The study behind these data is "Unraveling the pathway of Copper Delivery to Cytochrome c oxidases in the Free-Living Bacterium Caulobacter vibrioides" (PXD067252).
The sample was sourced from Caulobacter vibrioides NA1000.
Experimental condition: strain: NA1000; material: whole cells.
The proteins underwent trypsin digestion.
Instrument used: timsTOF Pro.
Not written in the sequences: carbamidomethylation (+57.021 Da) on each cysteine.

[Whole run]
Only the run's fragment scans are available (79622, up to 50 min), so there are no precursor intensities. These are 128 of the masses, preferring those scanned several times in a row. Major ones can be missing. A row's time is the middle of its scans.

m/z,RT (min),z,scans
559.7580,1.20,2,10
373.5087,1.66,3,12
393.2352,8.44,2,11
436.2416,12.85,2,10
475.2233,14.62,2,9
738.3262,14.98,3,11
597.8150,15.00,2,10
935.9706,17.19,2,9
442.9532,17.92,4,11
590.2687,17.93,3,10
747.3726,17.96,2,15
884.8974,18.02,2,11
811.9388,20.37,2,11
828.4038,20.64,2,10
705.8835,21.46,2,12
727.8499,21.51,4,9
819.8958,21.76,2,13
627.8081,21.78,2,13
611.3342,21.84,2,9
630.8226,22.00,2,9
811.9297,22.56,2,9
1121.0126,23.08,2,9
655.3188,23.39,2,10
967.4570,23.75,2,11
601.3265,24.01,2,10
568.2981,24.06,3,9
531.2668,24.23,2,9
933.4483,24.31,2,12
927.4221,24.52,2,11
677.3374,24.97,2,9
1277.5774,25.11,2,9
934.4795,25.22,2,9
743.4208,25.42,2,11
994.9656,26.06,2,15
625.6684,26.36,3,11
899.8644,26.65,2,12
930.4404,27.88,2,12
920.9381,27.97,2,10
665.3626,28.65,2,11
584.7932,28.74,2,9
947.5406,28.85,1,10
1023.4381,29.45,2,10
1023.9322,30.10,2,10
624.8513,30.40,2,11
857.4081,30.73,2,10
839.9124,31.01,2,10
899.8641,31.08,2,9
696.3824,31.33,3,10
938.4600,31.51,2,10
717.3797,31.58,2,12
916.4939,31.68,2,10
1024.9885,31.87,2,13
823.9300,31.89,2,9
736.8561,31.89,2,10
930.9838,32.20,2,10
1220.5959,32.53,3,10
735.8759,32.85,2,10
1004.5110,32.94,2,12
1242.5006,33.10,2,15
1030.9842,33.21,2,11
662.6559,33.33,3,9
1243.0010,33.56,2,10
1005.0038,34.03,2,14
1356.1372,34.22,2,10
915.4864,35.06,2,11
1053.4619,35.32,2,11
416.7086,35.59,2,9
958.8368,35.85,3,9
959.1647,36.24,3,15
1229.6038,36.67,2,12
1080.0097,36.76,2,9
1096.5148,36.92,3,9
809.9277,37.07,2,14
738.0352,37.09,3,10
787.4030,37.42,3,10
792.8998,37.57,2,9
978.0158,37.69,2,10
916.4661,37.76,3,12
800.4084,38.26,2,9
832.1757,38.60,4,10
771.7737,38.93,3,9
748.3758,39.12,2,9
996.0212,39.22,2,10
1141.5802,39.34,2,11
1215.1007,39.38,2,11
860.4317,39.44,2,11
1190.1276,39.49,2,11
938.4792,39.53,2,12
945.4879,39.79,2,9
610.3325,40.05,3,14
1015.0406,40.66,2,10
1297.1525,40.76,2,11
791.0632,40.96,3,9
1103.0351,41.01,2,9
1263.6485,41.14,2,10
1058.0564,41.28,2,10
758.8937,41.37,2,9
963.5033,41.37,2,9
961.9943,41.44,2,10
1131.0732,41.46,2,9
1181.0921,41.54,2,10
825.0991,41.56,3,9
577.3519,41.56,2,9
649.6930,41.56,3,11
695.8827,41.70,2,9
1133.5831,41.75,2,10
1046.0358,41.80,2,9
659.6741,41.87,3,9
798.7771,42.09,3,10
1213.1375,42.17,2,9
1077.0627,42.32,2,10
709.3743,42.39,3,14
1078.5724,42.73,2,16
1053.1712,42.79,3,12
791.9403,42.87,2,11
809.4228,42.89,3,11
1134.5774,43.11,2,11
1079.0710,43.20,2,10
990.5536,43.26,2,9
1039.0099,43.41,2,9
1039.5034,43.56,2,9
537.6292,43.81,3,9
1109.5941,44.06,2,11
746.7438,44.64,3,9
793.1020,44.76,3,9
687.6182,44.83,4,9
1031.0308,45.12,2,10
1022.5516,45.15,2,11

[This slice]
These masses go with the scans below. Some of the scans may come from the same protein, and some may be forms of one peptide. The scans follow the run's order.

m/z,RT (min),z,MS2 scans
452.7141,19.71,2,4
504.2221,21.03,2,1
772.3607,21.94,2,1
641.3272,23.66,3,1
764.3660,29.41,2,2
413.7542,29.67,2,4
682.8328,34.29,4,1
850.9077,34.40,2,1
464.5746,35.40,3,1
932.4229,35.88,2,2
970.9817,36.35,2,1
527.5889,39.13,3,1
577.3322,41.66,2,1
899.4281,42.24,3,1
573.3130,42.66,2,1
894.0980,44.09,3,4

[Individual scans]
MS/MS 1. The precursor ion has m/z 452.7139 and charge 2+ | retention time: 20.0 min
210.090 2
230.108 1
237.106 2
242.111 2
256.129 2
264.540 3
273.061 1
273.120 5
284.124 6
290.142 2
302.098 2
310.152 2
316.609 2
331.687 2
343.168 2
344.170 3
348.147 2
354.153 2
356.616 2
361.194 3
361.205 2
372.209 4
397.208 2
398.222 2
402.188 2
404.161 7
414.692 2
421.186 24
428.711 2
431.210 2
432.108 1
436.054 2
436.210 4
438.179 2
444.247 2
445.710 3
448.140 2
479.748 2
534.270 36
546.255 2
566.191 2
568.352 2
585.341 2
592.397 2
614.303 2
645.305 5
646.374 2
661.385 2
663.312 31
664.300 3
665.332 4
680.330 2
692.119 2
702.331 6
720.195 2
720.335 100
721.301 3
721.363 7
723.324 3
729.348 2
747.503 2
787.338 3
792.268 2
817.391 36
Marked peaks: 290.14 y2, 421.19 y3, 534.27 y4, 663.31 y5, 720.34 y6, 817.39 y7, 242.11 b3, 273.12 y2-NH3, 404.16 y3-NH3, 645.31 y5-H2O, 702.33 y6-H2O, 284.12 int(PGE), 397.21 int(PGEI)
Peptide call: SPGEIMDR, 99%

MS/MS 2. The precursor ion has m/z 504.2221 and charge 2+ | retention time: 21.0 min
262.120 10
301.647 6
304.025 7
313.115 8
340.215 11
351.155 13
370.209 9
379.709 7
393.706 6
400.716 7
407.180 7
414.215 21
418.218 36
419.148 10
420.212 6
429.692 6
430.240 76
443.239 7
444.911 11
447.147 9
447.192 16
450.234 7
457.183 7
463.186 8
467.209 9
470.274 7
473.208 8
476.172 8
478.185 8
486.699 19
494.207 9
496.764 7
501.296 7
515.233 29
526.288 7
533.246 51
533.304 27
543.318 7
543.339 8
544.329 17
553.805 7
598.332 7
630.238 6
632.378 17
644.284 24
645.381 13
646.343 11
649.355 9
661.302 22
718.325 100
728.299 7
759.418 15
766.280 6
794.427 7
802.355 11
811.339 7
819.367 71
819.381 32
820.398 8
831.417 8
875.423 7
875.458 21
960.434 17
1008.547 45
Marked peaks: 418.22 y3, 533.25 y4, 661.30 y5, 718.33 y6, 819.38 y7, 515.23 y4-H2O, 644.28 y5-NH3, 351.16 y6-NH3²⁺, 802.36 y7-NH3, 457.18 b5-H2O, 262.12 a3
Peptide call: GMTGQDGWR, 99%

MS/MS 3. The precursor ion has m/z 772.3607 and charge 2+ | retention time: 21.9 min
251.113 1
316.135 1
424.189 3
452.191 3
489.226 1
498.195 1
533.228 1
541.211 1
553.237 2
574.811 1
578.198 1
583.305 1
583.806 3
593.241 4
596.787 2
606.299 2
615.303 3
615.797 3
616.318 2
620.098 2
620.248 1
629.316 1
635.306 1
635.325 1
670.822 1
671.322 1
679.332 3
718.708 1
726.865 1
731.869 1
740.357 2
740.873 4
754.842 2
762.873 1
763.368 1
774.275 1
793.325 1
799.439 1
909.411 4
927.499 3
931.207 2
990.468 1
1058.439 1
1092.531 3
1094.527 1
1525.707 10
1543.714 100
Marked peaks: 635.33 y5, 1092.53 y9, 615.30 y10²⁺, 679.33 y11²⁺, 452.19 b4, 553.24 b5, 909.41 b8, 593.24 b10²⁺, 799.44 y7-CH4SO, 927.50 y8-CH4SO, 583.31 y10-CH4SO²⁺, 606.30 y10-H2O²⁺, 670.82 y11-NH3²⁺, 793.33 b7-NH3, 620.25 b11-NH3²⁺, 763.37 prec-H2O²⁺, 1543.71 prec, 671.32 y11-NH3²⁺ 13C
Peptide call: DAQHTQEVM(+15.99)EALR, 99%

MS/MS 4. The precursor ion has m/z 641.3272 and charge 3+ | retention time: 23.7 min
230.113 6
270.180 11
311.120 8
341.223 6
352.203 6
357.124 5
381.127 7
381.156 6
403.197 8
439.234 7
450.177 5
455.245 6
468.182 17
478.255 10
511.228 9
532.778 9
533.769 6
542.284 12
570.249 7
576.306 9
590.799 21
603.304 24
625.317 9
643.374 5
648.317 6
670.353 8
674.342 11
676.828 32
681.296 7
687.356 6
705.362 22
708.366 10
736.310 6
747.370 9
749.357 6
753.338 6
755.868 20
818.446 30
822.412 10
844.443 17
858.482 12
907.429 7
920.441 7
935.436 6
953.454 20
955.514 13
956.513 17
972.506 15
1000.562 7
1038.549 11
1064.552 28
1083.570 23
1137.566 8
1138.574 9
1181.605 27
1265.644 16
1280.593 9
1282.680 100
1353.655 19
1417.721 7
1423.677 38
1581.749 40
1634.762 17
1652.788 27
Marked peaks: 603.30 y5, 674.34 y6, 844.44 y8, 972.51 y9, 590.80 y11²⁺, 648.32 y12²⁺, 676.83 y13²⁺, 1423.68 y14, 755.87 y15²⁺, 1581.75 y16, 1652.79 y17, 270.18 b3, 341.22 b4, 1634.76 y17-H2O, 230.11 int(AAS)
Peptide call: GVIAASAGN(+0.98)HAQGLAYHGAR, 98%

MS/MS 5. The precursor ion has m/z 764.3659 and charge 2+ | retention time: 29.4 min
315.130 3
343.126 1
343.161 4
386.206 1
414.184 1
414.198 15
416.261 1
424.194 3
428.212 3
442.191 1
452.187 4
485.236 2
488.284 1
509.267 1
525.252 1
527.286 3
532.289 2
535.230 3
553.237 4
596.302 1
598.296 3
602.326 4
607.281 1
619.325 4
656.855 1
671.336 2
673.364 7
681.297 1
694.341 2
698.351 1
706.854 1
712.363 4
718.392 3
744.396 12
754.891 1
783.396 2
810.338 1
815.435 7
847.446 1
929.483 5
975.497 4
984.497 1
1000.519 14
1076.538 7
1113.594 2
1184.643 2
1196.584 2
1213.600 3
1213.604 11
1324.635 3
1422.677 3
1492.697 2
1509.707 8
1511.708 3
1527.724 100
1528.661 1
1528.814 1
Compared with scan 3, this peptide measures about 15.99 Da lighter. Recurring here: that scan's b4 and b5. Moved by the same mass, divided by the ion's charge: scan 3's y5 to 619.33, y9 to 1076.54, y11²⁺ to 671.34.
Marked peaks: 488.28 y4, 619.33 y5, 718.39 y6, 975.50 y8, 1076.54 y9, 1213.60 y10, 671.34 y11²⁺, 706.85 y12²⁺, 315.13 b3, 452.19 b4, 553.24 b5, 681.30 b6, 810.34 b7, 1196.58 y10-NH3, 598.30 y10-H2O²⁺, 1324.64 y11-NH3, 535.23 b5-H2O, 424.19 a4, 1527.72 prec
Peptide call: DAQHTQEVMEALR, 99%
Apparently also in the isolation window: VDQAIANAAAADAAVR, charge 2, m/z 763.90; its peaks: 343.16 b3, 414.20 b4, 416.26 y4, 527.29 b5, 602.33 y6, 673.36 y7, 712.36 b7, 783.40 b8, 815.44 y9, 929.48 y10, 1000.52 y11, 1184.64 y13

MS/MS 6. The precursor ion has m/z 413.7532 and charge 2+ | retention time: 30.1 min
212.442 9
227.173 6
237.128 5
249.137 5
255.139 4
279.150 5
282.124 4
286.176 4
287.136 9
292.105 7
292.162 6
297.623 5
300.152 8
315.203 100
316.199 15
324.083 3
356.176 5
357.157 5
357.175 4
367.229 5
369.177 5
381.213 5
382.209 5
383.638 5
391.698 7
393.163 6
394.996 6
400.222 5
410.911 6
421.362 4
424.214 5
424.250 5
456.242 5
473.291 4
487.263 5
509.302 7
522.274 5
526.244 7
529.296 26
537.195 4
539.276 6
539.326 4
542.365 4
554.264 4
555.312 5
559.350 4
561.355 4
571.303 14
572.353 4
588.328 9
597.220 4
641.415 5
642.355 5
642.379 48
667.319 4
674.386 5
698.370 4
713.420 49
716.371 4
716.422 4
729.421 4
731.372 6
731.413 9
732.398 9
Marked peaks: 315.20 y3, 529.30 y5, 642.38 y6, 713.42 y7
Peptide call: LALDVPAK, 95%

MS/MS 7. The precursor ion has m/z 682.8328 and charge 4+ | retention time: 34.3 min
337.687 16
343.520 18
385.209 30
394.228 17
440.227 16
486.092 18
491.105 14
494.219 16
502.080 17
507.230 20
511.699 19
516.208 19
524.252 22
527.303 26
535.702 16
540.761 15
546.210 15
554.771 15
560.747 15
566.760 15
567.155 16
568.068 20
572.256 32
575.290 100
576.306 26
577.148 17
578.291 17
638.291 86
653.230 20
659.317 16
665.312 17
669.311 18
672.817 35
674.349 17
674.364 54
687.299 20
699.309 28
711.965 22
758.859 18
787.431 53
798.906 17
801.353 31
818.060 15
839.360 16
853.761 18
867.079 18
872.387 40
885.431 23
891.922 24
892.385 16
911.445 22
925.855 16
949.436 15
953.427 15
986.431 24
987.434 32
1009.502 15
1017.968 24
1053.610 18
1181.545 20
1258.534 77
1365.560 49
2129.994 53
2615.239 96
Marked peaks: 638.29 y5, 801.35 y6, 872.39 y7, 986.43 y8, 2129.99 y18, 2615.24 y23
Peptide call: IGVVETPHLGMEHQTINAYGNEYR, 90%

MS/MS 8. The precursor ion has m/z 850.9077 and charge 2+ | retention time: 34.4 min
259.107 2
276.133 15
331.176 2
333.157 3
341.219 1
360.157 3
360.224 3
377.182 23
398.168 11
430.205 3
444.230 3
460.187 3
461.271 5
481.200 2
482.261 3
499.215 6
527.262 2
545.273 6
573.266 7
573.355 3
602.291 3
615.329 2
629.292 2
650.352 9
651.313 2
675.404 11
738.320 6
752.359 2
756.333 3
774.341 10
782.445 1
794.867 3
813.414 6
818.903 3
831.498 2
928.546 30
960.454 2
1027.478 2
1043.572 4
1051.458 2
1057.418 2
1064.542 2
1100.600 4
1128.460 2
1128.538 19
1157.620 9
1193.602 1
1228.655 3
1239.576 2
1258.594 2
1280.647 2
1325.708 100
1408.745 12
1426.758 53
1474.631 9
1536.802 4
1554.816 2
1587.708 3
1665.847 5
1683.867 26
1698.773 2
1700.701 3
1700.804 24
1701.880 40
Marked peaks: 650.35 y6, 813.41 y7, 960.45 y8, 1128.54 y10, 629.29 y11²⁺, 1474.63 y13, 1587.71 y14, 444.23 b4, 573.27 b5, 1051.46 b9, 1064.54 y10-CH4SO, 1239.58 y11-H2O, 818.90 prec-CH4SO²⁺, 1700.80 prec
Peptide call: IIGCEPAM(+15.99)YPSFTAK, 90%
Apparently also in the isolation window: FQTPAGGDPGVTLTNVK, charge 2, m/z 851.44; its peaks: 276.13 b2, 360.22 y3, 377.18 b3, 461.27 y4, 545.27 b5, 602.29 b6, 675.40 y6, 774.34 b8, 831.50 y8, 928.55 y9, 1027.48 b11, 1043.57 y10, 1100.60 y11, 1157.62 y12, 1228.66 y13, 1325.71 y14, 1426.76 y15, 1554.82 y16

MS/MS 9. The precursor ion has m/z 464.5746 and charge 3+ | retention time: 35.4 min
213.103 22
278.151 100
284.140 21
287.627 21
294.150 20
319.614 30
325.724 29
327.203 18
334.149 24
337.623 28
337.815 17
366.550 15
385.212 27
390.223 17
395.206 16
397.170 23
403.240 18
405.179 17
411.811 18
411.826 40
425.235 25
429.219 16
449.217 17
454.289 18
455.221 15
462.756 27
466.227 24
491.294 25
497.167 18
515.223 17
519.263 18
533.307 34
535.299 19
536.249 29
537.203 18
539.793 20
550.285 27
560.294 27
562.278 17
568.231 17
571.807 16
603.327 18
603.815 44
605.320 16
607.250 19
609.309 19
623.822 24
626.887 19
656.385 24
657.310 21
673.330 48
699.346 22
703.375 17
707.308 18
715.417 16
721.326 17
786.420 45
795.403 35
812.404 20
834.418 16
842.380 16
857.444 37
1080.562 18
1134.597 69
Marked peaks: 278.15 y2, 533.31 y5, 795.40 y7, 1134.60 y11, 603.33 y12²⁺, 842.38 b8-NH3
Peptide call: WAGPGKDFALAMK, 90%

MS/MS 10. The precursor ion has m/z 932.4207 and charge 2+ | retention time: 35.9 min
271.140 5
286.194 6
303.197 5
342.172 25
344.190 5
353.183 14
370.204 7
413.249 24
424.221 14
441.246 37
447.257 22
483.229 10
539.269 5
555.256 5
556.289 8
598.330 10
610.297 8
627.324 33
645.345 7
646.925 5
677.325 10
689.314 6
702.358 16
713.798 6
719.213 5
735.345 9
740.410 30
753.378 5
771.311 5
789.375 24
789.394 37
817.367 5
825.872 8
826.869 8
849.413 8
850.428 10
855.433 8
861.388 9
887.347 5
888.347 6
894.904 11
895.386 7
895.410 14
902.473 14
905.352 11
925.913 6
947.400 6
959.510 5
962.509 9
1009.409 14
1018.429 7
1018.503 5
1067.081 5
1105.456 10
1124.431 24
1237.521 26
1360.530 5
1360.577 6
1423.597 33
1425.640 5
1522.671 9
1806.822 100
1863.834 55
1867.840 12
Marked peaks: 303.20 y3, 677.33 y6, 1009.41 y9, 1124.43 y10, 1237.52 y11, 1423.60 y12, 1522.67 y13, 825.87 y14²⁺, 861.39 y15²⁺, 342.17 b4, 441.25 b5, 627.32 b6, 740.41 b7, 855.43 b8, 817.37 y14-NH3²⁺, 424.22 b5-NH3, 610.30 b6-NH3, 413.25 a5, 1863.83 prec, 271.14 int(AAQ)
Peptide call: AAAQVWLDDCGDCVGVK, 99%

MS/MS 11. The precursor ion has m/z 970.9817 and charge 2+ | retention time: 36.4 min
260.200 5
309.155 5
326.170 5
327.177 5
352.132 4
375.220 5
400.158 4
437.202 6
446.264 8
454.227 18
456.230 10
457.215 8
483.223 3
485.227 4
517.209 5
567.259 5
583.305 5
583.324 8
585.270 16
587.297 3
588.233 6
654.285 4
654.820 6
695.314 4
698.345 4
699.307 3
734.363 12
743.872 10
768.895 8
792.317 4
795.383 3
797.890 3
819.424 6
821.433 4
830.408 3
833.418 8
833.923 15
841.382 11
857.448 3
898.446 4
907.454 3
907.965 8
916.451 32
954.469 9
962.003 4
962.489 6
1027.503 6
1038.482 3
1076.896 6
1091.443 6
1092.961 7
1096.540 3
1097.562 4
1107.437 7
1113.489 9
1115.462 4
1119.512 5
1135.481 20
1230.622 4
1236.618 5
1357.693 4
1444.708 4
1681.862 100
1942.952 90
Marked peaks: 260.20 y2, 375.22 y3, 446.26 y4, 583.32 y5, 698.35 y6, 916.45 y8, 1681.86 y15, 456.23 b5, 585.27 b6, 841.38 b8, 1096.54 b11, 898.45 y8-H2O, 734.36 y13-H2O²⁺, 567.26 b6-H2O, 695.31 b7-H2O, 326.17 int(PVE), 454.23 int(PVEQ), 457.22 int(MPVE)
Peptide call: GAMPVEQQALAFDHADLK, 99%

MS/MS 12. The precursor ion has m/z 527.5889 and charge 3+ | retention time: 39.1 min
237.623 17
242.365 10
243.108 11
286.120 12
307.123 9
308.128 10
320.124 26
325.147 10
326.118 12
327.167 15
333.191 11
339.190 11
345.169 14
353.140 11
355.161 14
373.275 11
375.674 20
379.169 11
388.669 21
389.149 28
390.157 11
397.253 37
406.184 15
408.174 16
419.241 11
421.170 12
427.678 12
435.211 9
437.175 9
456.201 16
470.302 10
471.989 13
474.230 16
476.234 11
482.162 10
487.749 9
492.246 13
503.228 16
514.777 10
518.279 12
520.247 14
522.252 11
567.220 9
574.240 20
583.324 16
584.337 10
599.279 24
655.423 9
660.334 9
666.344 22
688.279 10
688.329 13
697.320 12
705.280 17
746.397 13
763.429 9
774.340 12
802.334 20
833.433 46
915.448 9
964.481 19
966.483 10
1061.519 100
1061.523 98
Marked peaks: 397.25 y3, 583.32 y4, 746.40 y5, 833.43 y6, 964.48 y7, 1061.52 y8, 320.12 b3, 520.25 b5, 474.23 y7-NH3²⁺, 522.25 y8-H2O²⁺, 389.15 b4-H2O, 599.28 b6-H2O, 492.25 a5, 574.24 int(SYWH), 802.33 int(PMSYWH)
Peptide call: FGDSIPMSYWHLK, 99%

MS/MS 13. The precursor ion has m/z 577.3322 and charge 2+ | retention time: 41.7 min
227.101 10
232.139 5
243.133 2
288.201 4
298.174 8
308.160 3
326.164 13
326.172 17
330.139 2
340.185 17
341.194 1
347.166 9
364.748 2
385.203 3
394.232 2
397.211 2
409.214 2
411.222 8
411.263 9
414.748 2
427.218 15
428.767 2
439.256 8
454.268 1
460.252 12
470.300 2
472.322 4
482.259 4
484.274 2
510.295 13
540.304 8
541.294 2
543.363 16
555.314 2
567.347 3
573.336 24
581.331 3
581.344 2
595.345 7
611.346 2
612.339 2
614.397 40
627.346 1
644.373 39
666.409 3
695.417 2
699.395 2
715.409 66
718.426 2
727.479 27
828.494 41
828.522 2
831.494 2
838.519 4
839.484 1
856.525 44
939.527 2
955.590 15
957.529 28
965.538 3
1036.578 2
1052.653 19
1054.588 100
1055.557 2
Marked peaks: 232.14 y2, 347.17 y3, 460.25 y4, 573.34 y5, 644.37 y6, 715.41 y7, 828.49 y8, 414.75 y8²⁺, 957.53 y9, 1054.59 y10, 326.17 b3, 439.26 b4, 510.30 b5, 581.33 b6, 330.14 y3-NH3, 627.35 y6-NH3, 939.53 y9-H2O, 1036.58 y10-H2O, 308.16 b3-H2O, 298.17 a3, 411.26 a4, 227.10 int(PE), 243.13 int(EI), 340.19 int(PEI), 411.22 int(PEIA), 482.26 int(PEIAA), 595.35 int(PEIAAL)
Peptide call: VPEIAALLDGR, 99%

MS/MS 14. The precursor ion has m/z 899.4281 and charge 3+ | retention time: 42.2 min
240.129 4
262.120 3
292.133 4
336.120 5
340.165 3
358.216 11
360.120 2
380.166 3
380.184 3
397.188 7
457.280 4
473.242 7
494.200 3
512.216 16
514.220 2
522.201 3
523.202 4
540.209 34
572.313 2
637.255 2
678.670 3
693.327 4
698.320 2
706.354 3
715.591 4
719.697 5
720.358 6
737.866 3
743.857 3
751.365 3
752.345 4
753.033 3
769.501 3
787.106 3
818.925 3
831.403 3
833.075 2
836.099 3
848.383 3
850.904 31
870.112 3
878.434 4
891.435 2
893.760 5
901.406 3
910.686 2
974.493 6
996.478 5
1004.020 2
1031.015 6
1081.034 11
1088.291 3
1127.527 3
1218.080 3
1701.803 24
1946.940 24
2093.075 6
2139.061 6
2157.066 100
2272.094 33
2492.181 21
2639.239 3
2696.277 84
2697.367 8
Marked peaks: 848.38 y8, 737.87 y14²⁺, 850.90 y16²⁺, 1946.94 y18, 2157.07 y20, 2272.09 y21, 1218.08 y22²⁺, 2492.18 y23, 831.40 y23³⁺, 2639.24 y24, 262.12 b3, 540.21 b5, 637.26 b6, 996.48 b9, 1701.80 b16, 891.44 y17-H2O²⁺, 2093.08 y20-CH4SO, 2139.06 y20-H2O, 1127.53 y21-H2O²⁺, 522.20 b5-H2O, 512.22 a5, 893.76 prec-NH3³⁺, 2696.28 prec, 336.12 int(GYD), 457.28 int(PIFV), 473.24 int(DPIF)
Peptide call: GFGYDPIFVPEGHALTFGEM(+15.99)EPAAK, 90%

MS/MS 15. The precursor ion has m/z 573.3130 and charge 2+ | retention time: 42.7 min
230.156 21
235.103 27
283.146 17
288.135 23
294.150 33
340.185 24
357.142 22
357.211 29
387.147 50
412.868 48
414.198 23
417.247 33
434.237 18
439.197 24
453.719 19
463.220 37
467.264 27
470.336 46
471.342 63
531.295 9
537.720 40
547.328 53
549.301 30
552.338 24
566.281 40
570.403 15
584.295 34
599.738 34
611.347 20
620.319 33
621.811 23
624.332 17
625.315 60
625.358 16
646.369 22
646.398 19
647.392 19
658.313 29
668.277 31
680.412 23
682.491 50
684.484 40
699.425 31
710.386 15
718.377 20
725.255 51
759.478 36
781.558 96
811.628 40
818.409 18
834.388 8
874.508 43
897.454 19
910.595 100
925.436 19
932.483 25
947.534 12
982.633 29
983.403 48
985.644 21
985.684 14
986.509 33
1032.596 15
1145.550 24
Marked peaks: 434.24 y3, 547.33 y4, 646.40 y5, 759.48 y6, 874.51 y7, 387.15 b4
Peptide call: DGVDLVLTWK, 90%

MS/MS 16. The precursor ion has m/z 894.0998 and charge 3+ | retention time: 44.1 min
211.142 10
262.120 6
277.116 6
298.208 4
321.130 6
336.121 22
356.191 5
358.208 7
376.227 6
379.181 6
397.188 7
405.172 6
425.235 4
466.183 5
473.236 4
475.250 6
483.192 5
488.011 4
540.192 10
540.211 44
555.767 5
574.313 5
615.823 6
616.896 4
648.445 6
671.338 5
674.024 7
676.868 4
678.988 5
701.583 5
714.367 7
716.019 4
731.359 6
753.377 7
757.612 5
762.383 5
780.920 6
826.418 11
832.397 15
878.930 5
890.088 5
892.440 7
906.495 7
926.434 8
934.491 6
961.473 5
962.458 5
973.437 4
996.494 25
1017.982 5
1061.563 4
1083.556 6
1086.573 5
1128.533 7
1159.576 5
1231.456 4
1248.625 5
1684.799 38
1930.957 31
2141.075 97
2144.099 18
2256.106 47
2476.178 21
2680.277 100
Compared with scan 14, this peptide measures about 15.98 Da lighter. Shared peaks include scan 14's b3, b5 and b9. Shifted by that mass: that scan's y8 to 832.40, y18 to 1930.96, y20 to 2141.08, y21 to 2256.11, y23 to 2476.18.
Marked peaks: 832.40 y8, 1684.80 y16, 892.44 y17²⁺, 1930.96 y18, 2141.08 y20, 2256.11 y21, 1128.53 y21²⁺, 2476.18 y23, 262.12 b3, 540.21 b5, 996.49 b9, 1017.98 b19²⁺, 379.18 y7-H2O²⁺, 2680.28 prec, 211.14 int(PI), 336.12 int(GYD), 483.19 int(FGYD)
Peptide call: GFGYDPIFVPEGHALTFGEMEPAAK, 90%

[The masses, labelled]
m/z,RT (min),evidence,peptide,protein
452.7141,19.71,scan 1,SPGEIMDR,Patatin-like phospholipase (A0A0H3CD81)
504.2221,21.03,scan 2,GMTGQDGWR,Aminopeptidase N (A0A0H3C9F4)
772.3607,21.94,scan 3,DAQHTQEVM(+15.99)EALR,L-threonine dehydratase catabolic TdcB (A0A0H3CE74)
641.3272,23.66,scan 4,GVIAASAGN(+0.98)HAQGLAYHGAR,L-threonine dehydratase catabolic TdcB (A0A0H3CE74)
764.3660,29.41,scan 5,DAQHTQEVMEALR,L-threonine dehydratase catabolic TdcB (A0A0H3CE74)
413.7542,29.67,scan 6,LALDVPAK,L-threonine dehydratase catabolic TdcB (A0A0H3CE74)
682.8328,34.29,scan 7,IGVVETPHLGMEHQTINAYGNEYR,Aminopeptidase N (A0A0H3C9F4)
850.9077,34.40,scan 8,IIGCEPAM(+15.99)YPSFTAK,L-threonine dehydratase catabolic TdcB (A0A0H3CE74)
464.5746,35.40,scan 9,WAGPGKDFALAMK,CC_0146
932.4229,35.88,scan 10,AAAQVWLDDCGDCVGVK,Patatin-like phospholipase (A0A0H3CD81)
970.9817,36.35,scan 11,GAMPVEQQALAFDHADLK,Aminopeptidase N (A0A0H3C9F4)
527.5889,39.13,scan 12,FGDSIPMSYWHLK,Aminopeptidase N (A0A0H3C9F4)
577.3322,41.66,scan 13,VPEIAALLDGR,CC_0146
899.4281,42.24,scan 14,GFGYDPIFVPEGHALTFGEM(+15.99)EPAAK,CC_0146
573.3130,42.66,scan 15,DGVDLVLTWK,Aminopeptidase N (A0A0H3C9F4)
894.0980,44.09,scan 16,GFGYDPIFVPEGHALTFGEMEPAAK,CC_0146

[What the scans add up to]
- Scans 1 and 10: 2 peptides of Patatin-like phospholipase (CCNA_03494, A0A0H3CD81). These scans cover residues 244-251 and 327-343 of its 353 residues.
- Scans 2, 7, 11, 12 and 15: 5 peptides of Aminopeptidase N (CCNA_02281, A0A0H3C9F4). These scans cover residues 44-61, 214-222, 254-266, 300-323 and 499-508 of its 593 residues.
- Scans 3, 4, 5, 6 and 8: 4 peptides of L-threonine dehydratase catabolic TdcB (CCNA_03750, A0A0H3CE74). These scans cover residues 71-90, 199-213, 360-367 and 379-391 of its 400 residues.
- Scans 9, 13, 14 and 16: 3 peptides of dITP/XTP pyrophosphatase (CC_0146, Q9ABS4). These scans cover residues 15-25, 88-100 and 151-175 of its 194 residues.